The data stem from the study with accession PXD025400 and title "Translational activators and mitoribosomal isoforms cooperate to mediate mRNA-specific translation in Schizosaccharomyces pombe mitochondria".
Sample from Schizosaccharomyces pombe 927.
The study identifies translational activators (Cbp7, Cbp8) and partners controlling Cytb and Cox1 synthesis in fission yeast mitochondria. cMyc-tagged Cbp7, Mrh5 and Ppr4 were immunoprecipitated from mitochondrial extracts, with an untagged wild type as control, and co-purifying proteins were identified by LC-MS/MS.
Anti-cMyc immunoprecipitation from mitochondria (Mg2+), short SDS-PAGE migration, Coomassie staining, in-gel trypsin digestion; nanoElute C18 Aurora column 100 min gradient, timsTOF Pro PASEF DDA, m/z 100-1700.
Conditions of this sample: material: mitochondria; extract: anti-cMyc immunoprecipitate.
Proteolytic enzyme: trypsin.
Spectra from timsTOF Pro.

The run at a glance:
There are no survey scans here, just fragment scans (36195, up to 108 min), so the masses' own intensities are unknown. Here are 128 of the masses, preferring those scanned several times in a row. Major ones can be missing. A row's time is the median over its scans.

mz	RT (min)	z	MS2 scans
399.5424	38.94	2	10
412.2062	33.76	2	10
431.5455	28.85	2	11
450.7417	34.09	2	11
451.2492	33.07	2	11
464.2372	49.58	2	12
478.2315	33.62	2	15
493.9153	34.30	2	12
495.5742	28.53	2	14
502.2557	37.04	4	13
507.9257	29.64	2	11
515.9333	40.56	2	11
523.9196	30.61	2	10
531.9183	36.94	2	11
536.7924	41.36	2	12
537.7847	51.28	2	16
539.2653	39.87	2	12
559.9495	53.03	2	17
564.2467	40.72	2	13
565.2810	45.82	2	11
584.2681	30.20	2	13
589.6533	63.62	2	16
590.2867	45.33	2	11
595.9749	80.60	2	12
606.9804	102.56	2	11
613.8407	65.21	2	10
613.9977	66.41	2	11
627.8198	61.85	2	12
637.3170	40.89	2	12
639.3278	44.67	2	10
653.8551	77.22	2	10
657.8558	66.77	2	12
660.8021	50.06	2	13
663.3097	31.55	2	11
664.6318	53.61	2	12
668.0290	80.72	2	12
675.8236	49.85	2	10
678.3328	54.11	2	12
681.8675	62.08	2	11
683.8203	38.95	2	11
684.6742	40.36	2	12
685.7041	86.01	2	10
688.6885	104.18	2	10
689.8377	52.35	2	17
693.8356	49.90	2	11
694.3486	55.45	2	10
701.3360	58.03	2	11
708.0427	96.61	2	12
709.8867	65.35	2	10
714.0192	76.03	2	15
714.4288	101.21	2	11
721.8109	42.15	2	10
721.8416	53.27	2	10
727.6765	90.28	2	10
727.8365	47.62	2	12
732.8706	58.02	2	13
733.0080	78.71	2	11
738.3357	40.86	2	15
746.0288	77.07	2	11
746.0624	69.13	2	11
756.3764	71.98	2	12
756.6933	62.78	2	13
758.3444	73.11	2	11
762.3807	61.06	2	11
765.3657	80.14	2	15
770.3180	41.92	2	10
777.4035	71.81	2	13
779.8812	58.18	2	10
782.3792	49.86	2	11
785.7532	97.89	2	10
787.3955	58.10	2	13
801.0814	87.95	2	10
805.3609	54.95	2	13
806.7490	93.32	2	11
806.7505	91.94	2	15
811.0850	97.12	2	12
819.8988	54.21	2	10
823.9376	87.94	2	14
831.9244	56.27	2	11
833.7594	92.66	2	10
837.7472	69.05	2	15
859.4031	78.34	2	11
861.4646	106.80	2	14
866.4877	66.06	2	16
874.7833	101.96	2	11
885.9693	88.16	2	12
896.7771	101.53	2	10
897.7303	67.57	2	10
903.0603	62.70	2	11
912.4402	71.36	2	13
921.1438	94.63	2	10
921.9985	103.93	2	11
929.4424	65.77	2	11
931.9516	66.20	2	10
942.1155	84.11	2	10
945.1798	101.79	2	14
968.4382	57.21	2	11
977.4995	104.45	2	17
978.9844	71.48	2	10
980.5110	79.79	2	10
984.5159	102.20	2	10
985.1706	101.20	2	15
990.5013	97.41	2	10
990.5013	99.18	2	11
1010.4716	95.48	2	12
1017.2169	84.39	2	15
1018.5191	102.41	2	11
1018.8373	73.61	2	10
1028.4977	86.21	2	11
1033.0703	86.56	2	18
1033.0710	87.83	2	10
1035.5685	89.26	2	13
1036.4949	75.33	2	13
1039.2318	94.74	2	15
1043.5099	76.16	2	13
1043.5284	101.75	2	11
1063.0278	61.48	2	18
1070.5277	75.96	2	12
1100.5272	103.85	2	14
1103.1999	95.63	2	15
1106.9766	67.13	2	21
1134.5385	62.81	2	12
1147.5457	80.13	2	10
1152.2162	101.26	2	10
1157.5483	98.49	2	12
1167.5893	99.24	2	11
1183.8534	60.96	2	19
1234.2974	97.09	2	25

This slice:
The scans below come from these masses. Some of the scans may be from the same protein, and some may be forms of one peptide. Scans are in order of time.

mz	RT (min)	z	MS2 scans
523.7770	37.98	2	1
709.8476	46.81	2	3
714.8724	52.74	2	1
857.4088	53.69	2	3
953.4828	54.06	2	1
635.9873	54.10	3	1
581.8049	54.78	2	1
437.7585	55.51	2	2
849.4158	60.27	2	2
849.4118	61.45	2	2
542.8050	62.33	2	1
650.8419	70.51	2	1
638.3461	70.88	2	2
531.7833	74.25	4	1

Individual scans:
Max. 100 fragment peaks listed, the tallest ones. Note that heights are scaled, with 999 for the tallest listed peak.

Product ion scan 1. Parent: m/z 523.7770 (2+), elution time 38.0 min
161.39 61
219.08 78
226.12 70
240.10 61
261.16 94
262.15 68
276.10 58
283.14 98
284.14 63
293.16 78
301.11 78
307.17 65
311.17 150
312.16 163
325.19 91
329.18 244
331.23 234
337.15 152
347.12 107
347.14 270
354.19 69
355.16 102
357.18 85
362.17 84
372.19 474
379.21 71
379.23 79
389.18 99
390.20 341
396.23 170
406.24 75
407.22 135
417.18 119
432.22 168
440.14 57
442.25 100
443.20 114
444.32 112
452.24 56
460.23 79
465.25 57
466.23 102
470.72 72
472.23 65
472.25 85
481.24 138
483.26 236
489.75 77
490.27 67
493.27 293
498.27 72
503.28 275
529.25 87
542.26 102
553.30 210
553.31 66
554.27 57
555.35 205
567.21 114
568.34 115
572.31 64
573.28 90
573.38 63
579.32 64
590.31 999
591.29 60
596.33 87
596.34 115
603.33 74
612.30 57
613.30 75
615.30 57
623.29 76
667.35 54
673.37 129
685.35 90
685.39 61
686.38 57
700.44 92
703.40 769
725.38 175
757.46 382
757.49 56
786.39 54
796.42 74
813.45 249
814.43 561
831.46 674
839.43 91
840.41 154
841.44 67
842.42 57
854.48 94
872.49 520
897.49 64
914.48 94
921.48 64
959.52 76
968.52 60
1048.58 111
Identified fragments:
331.23 → y3 +ALK
444.32 → y4 +I
700.44 → y6 +QQ
757.46 → y7 +G
379.23 → y7++
872.49 → y8 +D
959.52 → y9 +S
347.12 → b4
555.35 → y5-NH3
854.48 → y8-H2O
ID: SSDGQQIALK, probability 90%
From: FAS1 domain-containing protein fsc1 (fsc1, O94439)

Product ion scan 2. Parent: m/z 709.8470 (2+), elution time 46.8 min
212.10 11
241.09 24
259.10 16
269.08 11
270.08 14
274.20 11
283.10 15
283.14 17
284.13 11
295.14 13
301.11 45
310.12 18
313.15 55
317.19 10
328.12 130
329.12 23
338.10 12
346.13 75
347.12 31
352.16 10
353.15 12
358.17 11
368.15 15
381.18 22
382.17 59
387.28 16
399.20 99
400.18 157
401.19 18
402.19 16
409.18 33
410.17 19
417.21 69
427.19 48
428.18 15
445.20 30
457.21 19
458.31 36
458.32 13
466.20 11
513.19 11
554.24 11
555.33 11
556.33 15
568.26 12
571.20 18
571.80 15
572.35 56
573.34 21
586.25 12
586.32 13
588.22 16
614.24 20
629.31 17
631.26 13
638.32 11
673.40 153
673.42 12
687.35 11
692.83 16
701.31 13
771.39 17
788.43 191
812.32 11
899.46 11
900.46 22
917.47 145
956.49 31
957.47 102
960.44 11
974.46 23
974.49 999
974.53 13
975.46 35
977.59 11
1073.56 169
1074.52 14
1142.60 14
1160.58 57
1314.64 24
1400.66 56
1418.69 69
Identified fragments:
458.31 → y4
572.35 → y5 +N
673.40 → y6 +T
788.43 → y7 +D
917.47 → y8 +E
974.49 → y9 +G
1073.56 → y10 +V
1160.58 → y11 +S
259.10 → b3 +SGN
346.13 → b4 +S
445.20 → b5 +V
631.26 → b7 +GE
555.33 → y5-NH3
771.39 → y7-NH3
899.46 → y8-H2O
900.46 → y8-NH3
956.49 → y9-H2O
957.47 → y9-NH3
1142.60 → y11-H2O
571.80 → y11-H2O++
629.31 → y12-NH3++
1314.64 → y13-NH3
241.09 → b3-H2O
328.12 → b4-H2O
427.19 → b5-H2O
428.18 → b5-NH3
614.24 → b7-NH3
417.21 → a5
1418.69 → parent
358.17 → internal-GNSV
ID: SGNSVGEDTNALVR, probability 99%
From: FAS1 domain-containing protein fsc1 (fsc1, O94439)

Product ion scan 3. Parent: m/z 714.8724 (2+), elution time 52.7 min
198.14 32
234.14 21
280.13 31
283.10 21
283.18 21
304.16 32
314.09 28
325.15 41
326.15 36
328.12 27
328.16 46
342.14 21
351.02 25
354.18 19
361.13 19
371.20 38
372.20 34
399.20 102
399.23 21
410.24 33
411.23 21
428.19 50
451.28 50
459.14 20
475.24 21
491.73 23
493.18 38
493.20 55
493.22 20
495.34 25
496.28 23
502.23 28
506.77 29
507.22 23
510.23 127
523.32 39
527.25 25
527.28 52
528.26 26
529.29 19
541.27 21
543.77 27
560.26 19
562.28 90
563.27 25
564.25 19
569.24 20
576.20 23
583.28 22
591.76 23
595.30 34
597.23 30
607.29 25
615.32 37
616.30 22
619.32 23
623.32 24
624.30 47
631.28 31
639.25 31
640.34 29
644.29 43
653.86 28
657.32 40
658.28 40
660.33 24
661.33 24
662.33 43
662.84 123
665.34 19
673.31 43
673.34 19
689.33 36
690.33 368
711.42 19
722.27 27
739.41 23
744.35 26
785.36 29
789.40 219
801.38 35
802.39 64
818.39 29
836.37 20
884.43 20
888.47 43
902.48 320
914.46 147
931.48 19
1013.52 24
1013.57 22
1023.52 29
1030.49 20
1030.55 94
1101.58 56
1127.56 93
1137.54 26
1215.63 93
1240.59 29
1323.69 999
Identified fragments:
475.24 → y3 +NWR
562.28 → y4 +S
690.33 → y5 +Q
789.40 → y6 +V
902.48 → y7 +I
1030.55 → y8 +Q
1101.58 → y9 +A
1215.63 → y10 +N
665.34 → y11++ +N
328.16 → b3 +VNN
399.20 → b4 +A
527.25 → b5 +Q
640.34 → b6 +I
739.41 → b7 +V
673.31 → y5-NH3
1013.52 → y8-NH3
506.77 → y8-H2O++
510.23 → b5-NH3
623.32 → b6-NH3
371.20 → a4
ID: VNNAQIVQSNWR, probability 99%
From: FAS1 domain-containing protein fsc1 (fsc1, O94439)

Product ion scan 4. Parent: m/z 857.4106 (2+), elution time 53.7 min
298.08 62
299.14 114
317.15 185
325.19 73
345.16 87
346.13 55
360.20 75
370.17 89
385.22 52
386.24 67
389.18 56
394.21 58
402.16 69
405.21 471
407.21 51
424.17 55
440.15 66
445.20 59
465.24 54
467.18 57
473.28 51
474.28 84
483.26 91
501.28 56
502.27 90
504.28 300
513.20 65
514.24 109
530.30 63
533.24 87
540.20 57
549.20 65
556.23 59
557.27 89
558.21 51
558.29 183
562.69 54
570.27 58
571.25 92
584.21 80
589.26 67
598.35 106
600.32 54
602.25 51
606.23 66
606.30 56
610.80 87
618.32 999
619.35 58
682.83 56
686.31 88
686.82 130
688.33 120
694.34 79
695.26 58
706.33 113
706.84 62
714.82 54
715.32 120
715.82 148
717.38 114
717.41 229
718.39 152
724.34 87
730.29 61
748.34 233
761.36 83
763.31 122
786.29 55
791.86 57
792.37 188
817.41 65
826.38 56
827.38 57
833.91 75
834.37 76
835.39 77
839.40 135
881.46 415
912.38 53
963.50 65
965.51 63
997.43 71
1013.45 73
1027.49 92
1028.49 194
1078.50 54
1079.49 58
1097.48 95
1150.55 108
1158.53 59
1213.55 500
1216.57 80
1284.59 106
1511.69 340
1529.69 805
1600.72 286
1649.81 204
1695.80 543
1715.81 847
Identified fragments:
405.21 → y3 +ETR
504.28 → y4 +V
618.32 → y5 +N
717.38 → y6 +V
1027.49 → y8 +M(+15.99)Y
514.24 → y8++
1213.55 → y10 +GE
1284.59 → y11 +A
686.31 → y12++ +S
714.82 → y13++ +G
1529.69 → y14 +T
1600.72 → y15 +A
558.29 → b7
834.37 → b9 +EM(+15.99)
997.43 → b10 +Y
1511.69 → y14-H2O
791.86 → y15-H2O++
325.19 → b4-H2O
483.26 → b6-H2O
1078.50 → b11-H2O
317.15 → internal-ATGS
1079.49 → b11-H2O M+1
ID: IATGSAGEM(+15.99)YVNVETR, probability 99%
From: FAS1 domain-containing protein fsc1 (fsc1, O94439)

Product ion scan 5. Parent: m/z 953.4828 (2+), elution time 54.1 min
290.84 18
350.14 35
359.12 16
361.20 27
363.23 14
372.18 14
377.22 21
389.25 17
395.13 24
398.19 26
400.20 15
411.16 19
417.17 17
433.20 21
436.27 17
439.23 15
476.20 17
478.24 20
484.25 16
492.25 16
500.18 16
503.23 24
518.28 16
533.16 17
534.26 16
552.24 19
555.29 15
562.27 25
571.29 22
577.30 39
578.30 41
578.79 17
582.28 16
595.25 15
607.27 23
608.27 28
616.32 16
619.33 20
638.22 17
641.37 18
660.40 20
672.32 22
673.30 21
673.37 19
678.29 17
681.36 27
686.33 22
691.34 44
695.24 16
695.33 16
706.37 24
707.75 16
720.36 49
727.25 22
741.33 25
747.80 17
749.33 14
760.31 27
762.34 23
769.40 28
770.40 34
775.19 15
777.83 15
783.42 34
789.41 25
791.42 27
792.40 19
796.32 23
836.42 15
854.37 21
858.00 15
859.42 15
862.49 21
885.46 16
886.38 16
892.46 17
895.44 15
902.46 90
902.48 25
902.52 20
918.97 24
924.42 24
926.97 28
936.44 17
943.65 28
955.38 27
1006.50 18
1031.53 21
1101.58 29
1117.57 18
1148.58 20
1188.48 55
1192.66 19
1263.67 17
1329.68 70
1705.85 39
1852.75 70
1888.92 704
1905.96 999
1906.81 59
Compared with scan 3, the neutral mass is about 477.22 Da heavier. Recurring here: scan 3's y4, y6, y7 and y9. Moved by the same mass: scan 3's b6 to 1117.57 (b10 here).
Identified fragments:
361.20 → y2 +WR
562.27 → y4 +SN
789.41 → y6 +VQ
902.48 → y7 +I
1101.58 → y9 +AQ
1329.68 → y11 +NN
836.42 → y14++ +DKV
350.14 → b3 +AYD
478.24 → b4 +K
577.30 → b5 +V
691.34 → b6 +N
1117.57 → b10
672.32 → y5-H2O
673.30 → y5-NH3
885.46 → y7-NH3
706.37 → y12-NH3++
770.40 → y13-NH3++
1905.96 → parent
ID: AYDKVNNAQIVQSNWR, probability 90%
From: FAS1 domain-containing protein fsc1 (fsc1, O94439)

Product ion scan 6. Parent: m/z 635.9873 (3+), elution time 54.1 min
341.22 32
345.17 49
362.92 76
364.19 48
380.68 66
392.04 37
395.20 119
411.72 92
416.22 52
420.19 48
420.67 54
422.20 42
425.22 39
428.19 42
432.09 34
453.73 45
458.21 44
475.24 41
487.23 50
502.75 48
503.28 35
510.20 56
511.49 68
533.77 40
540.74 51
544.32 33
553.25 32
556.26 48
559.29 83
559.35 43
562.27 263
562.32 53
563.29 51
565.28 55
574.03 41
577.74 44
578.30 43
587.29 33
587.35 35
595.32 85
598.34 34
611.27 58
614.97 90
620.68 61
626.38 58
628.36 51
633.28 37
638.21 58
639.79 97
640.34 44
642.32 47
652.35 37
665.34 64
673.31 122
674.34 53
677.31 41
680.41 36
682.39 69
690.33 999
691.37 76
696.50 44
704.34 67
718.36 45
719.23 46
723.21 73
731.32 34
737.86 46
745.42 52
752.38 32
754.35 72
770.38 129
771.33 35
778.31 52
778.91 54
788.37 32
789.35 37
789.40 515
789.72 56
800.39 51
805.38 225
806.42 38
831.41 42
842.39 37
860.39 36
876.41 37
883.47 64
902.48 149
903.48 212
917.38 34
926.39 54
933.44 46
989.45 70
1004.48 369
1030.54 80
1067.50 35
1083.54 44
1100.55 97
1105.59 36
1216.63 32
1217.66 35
The same neutral mass as scan 5, in a different charge state and at about the same time. Shared peaks include that scan's y4, y6 and y7.
Identified fragments:
475.24 → y3 +NWR
562.27 → y4 +S
690.33 → y5 +Q
789.40 → y6 +V
395.20 → y6++
902.48 → y7 +I
1030.54 → y8 +Q
665.34 → y11++ +NNA
778.91 → y13++ +KV
805.38 → b7
876.41 → b8 +A
1004.48 → b9 +Q
502.75 → b9++
559.29 → b10++ +I
1216.63 → b11 +V
458.21 → y3-NH3
673.31 → y5-NH3
788.37 → b7-NH3
1100.55 → b10-NH3
341.22 → internal-QIV
428.19 → internal-NNAQ
ID: AYDKVNNAQIVQSNWR, probability 99%
From: FAS1 domain-containing protein fsc1 (fsc1, O94439)

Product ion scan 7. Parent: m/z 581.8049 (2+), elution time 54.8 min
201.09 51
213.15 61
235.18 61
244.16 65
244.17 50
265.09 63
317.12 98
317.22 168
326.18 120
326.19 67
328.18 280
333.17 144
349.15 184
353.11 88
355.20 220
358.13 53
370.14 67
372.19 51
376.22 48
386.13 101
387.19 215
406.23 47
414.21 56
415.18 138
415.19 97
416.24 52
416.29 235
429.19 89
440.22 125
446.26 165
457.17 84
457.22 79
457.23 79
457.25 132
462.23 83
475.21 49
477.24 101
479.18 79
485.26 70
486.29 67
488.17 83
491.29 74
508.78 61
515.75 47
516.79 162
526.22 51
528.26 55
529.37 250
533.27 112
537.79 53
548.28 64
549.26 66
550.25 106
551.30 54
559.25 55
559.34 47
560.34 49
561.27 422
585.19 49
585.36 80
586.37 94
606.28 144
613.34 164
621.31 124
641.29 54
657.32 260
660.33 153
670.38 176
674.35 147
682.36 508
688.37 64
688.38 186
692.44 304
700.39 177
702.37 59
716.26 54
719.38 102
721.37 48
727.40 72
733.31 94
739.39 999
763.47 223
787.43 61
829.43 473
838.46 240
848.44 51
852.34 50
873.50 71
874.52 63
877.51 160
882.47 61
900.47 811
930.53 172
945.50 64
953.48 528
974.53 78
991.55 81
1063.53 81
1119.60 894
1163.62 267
Identified fragments:
244.16 → y2 +PK
486.29 → y4 +IE
585.36 → y5 +V
700.39 → y6 +D
829.43 → y7 +E
900.47 → y8 +A
1063.53 → y9 +Y
355.20 → y3-H2O
882.47 → y8-H2O
ID: VYAEDVIEPK, probability 90%
From: FAS1 domain-containing protein fsc1 (fsc1, O94439)

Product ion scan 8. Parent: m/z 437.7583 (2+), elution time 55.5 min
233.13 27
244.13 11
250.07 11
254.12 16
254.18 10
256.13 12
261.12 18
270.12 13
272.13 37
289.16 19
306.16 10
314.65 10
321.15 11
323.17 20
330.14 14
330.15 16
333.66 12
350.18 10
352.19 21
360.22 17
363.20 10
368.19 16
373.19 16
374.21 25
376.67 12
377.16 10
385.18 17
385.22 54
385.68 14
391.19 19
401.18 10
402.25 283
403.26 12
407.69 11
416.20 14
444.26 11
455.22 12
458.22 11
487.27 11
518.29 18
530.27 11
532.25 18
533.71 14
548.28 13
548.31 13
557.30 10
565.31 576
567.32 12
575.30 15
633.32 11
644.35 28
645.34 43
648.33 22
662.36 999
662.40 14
Identified fragments:
289.16 → y2 +NR
402.25 → y3 +L
565.31 → y4 +Y
662.36 → y5 +P
272.13 → y2-NH3
385.22 → y3-NH3
548.28 → y4-NH3
645.34 → y5-NH3
323.17 → y5-NH3++
374.21 → internal-PYL
391.19 → internal-YLN
ID: LVPYLNR, probability 98%
From: FAS1 domain-containing protein fsc1 (fsc1, O94439)

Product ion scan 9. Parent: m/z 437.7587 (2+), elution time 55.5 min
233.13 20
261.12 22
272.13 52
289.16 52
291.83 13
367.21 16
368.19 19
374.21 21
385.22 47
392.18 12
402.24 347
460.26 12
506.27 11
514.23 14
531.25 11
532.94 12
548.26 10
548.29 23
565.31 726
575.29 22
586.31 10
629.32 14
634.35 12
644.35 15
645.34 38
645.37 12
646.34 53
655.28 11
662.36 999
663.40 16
Same precursor as scan 8 and at about the same time. Shared peaks include that scan's y2, y3, y4 and y5.
Identified fragments:
289.16 → y2 +NR
402.24 → y3 +L
565.31 → y4 +Y
662.36 → y5 +P
272.13 → y2-NH3
385.22 → y3-NH3
548.29 → y4-NH3
645.34 → y5-NH3
233.13 → internal-PY-CO
261.12 → internal-PY
374.21 → internal-PYL
ID: LVPYLNR, probability 98%
From: FAS1 domain-containing protein fsc1 (fsc1, O94439)

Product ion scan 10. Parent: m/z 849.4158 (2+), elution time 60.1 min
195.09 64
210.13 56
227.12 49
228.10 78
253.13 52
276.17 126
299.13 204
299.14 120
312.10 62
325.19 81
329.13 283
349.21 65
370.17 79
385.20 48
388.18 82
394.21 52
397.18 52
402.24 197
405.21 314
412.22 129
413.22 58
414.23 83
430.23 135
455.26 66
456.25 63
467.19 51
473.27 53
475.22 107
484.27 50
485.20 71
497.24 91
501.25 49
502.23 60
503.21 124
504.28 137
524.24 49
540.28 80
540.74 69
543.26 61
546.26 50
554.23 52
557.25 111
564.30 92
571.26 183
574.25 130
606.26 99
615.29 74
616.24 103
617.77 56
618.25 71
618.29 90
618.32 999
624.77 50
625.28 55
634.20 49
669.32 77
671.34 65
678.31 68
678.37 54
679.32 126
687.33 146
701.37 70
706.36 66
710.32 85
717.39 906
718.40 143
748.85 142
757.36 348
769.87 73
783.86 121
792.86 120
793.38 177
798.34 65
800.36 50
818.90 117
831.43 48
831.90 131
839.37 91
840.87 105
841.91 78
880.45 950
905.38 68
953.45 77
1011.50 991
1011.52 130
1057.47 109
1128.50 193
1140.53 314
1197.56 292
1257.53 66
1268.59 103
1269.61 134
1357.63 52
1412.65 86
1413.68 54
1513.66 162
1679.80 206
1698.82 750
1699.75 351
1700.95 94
Relative to scan 4, this peptide measures about 15.99 Da lighter. Shared peaks include scan 4's y3, y4, y5 and y6. Moved by the same mass, divided by the ion's charge: scan 4's y8 to 1011.50, y10 to 1197.56, y11 to 1268.59, y12++ to 678.31.
Identified fragments:
276.17 → y2 +TR
405.21 → y3 +E
504.28 → y4 +V
618.32 → y5 +N
717.39 → y6 +V
880.45 → y7 +Y
1011.50 → y8 +M
1140.53 → y9 +E
1197.56 → y10 +G
1268.59 → y11 +A
678.31 → y12++ +S
1412.65 → y13 +G
757.36 → y14++ +T
430.23 → b5
687.33 → b8 +AGE
388.18 → y3-NH3
748.85 → y14-NH3++
783.86 → y15-H2O++
325.19 → b4-H2O
412.22 → b5-H2O
540.28 → b7-H2O
669.32 → b8-H2O
800.36 → b9-H2O
402.24 → a5
ID: IATGSAGEMYVNVETR, probability 99%
From: FAS1 domain-containing protein fsc1 (fsc1, O94439)

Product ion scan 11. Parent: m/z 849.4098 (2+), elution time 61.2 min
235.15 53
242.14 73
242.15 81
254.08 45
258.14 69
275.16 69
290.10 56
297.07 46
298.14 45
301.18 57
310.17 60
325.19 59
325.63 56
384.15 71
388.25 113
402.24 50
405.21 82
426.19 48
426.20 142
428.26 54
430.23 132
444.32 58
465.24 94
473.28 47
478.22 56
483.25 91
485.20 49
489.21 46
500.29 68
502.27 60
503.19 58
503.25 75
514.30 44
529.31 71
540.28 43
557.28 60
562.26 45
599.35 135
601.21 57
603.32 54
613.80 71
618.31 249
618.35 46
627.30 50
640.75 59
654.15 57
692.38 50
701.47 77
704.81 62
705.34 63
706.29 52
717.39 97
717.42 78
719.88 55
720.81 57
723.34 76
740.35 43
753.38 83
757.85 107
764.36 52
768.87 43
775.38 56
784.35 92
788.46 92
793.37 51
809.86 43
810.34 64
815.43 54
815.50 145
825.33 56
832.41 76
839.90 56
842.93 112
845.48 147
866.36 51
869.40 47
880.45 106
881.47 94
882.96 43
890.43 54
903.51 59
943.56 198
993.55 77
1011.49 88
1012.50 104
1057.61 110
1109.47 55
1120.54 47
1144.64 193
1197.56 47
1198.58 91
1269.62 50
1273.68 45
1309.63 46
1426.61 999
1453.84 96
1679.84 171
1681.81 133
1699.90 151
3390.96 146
Same precursor as scan 10. Shared peaks include that scan's b5, y3, y5, y6, y7, y8 and y10.
Identified fragments:
405.21 → y3 +ETR
618.31 → y5 +NV
717.39 → y6 +V
880.45 → y7 +Y
1011.49 → y8 +M
1197.56 → y10 +GE
430.23 → b5
562.26 → y9-NH3++
784.35 → y15-NH3++
325.19 → b4-H2O
483.25 → b6-H2O
540.28 → b7-H2O
1012.50 → y8 M+1
ID: IATGSAGEMYVNVETR, probability 90%
From: FAS1 domain-containing protein fsc1 (fsc1, O94439)

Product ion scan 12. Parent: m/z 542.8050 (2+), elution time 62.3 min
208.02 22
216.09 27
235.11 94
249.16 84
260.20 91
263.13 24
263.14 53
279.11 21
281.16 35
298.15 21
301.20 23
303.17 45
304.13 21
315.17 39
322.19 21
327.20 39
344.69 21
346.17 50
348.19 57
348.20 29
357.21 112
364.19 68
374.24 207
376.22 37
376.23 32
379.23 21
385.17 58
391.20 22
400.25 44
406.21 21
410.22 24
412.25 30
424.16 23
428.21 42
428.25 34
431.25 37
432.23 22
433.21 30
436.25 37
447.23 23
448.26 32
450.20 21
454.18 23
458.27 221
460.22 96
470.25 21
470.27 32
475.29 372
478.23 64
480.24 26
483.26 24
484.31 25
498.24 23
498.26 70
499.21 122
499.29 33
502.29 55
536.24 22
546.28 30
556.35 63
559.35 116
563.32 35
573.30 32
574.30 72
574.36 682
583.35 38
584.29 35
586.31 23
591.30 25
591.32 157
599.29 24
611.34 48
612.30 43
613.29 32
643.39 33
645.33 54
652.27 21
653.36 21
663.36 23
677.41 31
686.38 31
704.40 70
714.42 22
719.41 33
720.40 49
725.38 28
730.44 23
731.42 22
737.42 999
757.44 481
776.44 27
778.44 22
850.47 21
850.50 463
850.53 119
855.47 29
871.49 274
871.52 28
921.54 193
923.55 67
Identified fragments:
260.20 → y2 +IK
374.24 → y3 +N
475.29 → y4 +T
574.36 → y5 +V
737.42 → y6 +Y
850.50 → y7 +L
921.54 → y8 +A
235.11 → b2 +YA
348.19 → b3 +L
357.21 → y3-NH3
458.27 → y4-NH3
556.35 → y5-H2O
719.41 → y6-H2O
720.40 → y6-NH3
315.17 → internal-VTN
346.17 → internal-YVT-H2O
364.19 → internal-YVT
376.22 → internal-LYV
428.25 → internal-VTNI
478.23 → internal-YVTN
ID: YALYVTNIK, probability 99%
From: FAS1 domain-containing protein fsc1 (fsc1, O94439)
Probably co-isolated: IVNPTGELLK (2+), giving b3 327.20, y5 559.35, y7 757.44, y8 871.49

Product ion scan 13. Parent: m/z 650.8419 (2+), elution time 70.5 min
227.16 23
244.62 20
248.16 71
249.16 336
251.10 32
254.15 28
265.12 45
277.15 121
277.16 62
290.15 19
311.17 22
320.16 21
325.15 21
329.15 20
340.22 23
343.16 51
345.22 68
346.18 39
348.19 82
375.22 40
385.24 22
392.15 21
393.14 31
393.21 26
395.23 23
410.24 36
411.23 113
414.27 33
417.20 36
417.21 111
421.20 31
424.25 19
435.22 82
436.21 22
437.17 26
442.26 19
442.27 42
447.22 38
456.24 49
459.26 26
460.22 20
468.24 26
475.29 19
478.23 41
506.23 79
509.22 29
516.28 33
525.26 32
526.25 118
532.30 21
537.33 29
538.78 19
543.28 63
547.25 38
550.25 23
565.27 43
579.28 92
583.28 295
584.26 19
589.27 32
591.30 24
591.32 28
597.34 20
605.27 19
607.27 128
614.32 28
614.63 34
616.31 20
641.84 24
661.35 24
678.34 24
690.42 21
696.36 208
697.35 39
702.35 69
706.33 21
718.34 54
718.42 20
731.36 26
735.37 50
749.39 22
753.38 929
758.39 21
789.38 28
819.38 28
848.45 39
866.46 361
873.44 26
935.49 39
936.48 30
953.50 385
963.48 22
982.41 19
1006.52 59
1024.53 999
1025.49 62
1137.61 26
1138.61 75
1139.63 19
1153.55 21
Identified fragments:
248.16 → y2 +TK
411.23 → y3 +Y
526.25 → y4 +D
583.28 → y5 +G
696.36 → y6 +L
753.38 → y7 +G
866.46 → y8 +L
953.50 → y9 +S
1024.53 → y10 +A
1137.61 → y11 +L
277.15 → b2 +YL
348.19 → b3 +A
435.22 → b4 +S
718.42 → b7 +LGL
393.21 → y3-H2O
509.22 → y4-NH3
565.27 → y5-H2O
678.34 → y6-H2O
735.37 → y7-H2O
848.45 → y8-H2O
935.49 → y9-H2O
936.48 → y9-NH3
468.24 → y9-H2O++
1006.52 → y10-H2O
417.21 → b4-H2O
249.16 → a2
690.42 → a7
641.84 → parent-H2O++
265.12 → internal-YT
343.16 → internal-GLGD
437.17 → internal-GDYT
ID: YLASLGLGDYTK, probability 99%
From: FAS1 domain-containing protein fsc1 (fsc1, O94439)

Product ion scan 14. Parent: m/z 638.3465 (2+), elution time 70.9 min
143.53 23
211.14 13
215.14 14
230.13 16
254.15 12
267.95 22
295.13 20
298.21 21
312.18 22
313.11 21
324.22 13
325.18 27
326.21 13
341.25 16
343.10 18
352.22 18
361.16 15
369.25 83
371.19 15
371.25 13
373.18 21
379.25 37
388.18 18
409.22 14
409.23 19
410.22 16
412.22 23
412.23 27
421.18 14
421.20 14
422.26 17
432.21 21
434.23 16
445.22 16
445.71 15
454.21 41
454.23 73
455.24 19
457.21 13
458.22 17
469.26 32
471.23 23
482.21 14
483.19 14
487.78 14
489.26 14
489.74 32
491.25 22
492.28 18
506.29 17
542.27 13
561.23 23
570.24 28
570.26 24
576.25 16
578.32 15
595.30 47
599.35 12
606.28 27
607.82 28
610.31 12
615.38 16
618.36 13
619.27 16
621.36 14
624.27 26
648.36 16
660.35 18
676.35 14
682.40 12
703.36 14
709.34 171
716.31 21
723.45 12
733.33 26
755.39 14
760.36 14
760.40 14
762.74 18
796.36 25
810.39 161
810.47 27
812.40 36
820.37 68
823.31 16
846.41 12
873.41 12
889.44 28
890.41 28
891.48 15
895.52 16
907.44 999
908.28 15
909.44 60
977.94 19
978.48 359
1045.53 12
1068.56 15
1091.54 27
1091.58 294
Identified fragments:
409.22 → y3 +AYR
595.30 → y4 +W
709.34 → y5 +N
810.39 → y6 +T
907.44 → y7 +P
454.23 → y7++
978.48 → y8 +A
489.74 → y8++
1091.58 → y9 +L
298.21 → b3 +AIL
369.25 → b4 +A
889.44 → y7-H2O
890.41 → y7-NH3
445.22 → y7-H2O++
445.71 → y7-NH3++
341.25 → a4
ID: AILAPTNWAYR, probability 99%
From: FAS1 domain-containing protein fsc1 (fsc1, O94439)

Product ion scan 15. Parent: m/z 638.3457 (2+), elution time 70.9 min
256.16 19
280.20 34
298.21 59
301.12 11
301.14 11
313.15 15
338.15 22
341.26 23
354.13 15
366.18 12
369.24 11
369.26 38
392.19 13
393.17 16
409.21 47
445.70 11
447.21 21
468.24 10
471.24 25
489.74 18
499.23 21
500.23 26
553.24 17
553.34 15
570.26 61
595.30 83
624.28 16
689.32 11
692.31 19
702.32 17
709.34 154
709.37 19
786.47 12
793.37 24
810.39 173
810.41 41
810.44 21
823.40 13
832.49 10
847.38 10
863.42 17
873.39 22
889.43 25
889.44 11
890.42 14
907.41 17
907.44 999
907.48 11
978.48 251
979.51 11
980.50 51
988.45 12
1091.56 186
Same precursor as scan 14 and at about the same time. The peaks in common include scan 14's b4, y4, y5, y6, y7, y8, y8++ and y9.
Identified fragments:
595.30 → y4
709.34 → y5 +N
810.39 → y6 +T
907.44 → y7 +P
978.48 → y8 +A
489.74 → y8++
1091.56 → y9 +L
298.21 → b3 +AIL
369.26 → b4 +A
392.19 → y3-NH3
692.31 → y5-NH3
889.43 → y7-H2O
890.42 → y7-NH3
280.20 → b3-H2O
341.26 → a4
499.23 → internal-PTNW
ID: AILAPTNWAYR, probability 99%
From: FAS1 domain-containing protein fsc1 (fsc1, O94439)

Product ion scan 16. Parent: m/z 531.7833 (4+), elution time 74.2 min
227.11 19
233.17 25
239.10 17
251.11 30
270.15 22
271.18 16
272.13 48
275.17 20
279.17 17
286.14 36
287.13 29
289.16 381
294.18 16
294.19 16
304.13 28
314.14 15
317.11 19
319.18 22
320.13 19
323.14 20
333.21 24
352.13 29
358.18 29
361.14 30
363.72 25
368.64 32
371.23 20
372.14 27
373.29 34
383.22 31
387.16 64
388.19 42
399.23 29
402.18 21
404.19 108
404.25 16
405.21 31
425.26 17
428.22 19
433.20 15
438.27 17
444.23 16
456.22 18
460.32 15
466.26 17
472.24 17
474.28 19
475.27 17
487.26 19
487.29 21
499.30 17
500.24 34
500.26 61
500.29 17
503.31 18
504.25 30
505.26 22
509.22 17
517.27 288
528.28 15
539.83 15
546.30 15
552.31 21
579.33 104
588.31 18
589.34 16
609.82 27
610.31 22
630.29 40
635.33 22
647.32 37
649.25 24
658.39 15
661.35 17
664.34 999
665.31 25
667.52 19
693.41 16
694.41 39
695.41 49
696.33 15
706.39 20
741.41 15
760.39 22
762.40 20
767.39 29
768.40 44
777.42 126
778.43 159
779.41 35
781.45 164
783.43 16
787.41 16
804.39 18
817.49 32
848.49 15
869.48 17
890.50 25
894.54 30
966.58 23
Identified fragments: none
ID: unidentified
Seems to contain ions of: GDLLFLDNR (2+), giving b3 286.14, y2 289.16, b4 399.23, y3 404.19, y4 517.27, y5 664.34, y7 890.50

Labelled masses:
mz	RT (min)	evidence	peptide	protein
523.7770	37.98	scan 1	SSDGQQIALK	fsc1
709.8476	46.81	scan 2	SGNSVGEDTNALVR	fsc1
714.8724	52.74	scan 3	VNNAQIVQSNWR	fsc1
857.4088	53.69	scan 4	IATGSAGEM(+15.99)YVNVETR	fsc1
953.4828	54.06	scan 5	AYDKVNNAQIVQSNWR	fsc1
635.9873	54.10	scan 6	AYDKVNNAQIVQSNWR	fsc1
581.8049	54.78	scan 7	VYAEDVIEPK	fsc1
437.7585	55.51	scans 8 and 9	LVPYLNR	fsc1
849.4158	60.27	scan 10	IATGSAGEMYVNVETR	fsc1
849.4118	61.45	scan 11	IATGSAGEMYVNVETR	fsc1
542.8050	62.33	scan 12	YALYVTNIK	fsc1
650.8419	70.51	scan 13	YLASLGLGDYTK	fsc1
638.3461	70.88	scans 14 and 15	AILAPTNWAYR	fsc1
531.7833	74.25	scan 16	unknown	-

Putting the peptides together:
- Scans 1, 2, 3, 4, 5, 6, 7, 8, 9, 10, 11, 12, 13, 14 and 15: 10 peptides of FAS1 domain-containing protein fsc1 (fsc1, O94439). These scans cover residues 54-60, 104-113, 123-138, 229-238, 326-336, 357-395 and 436-447 of its 728 residues.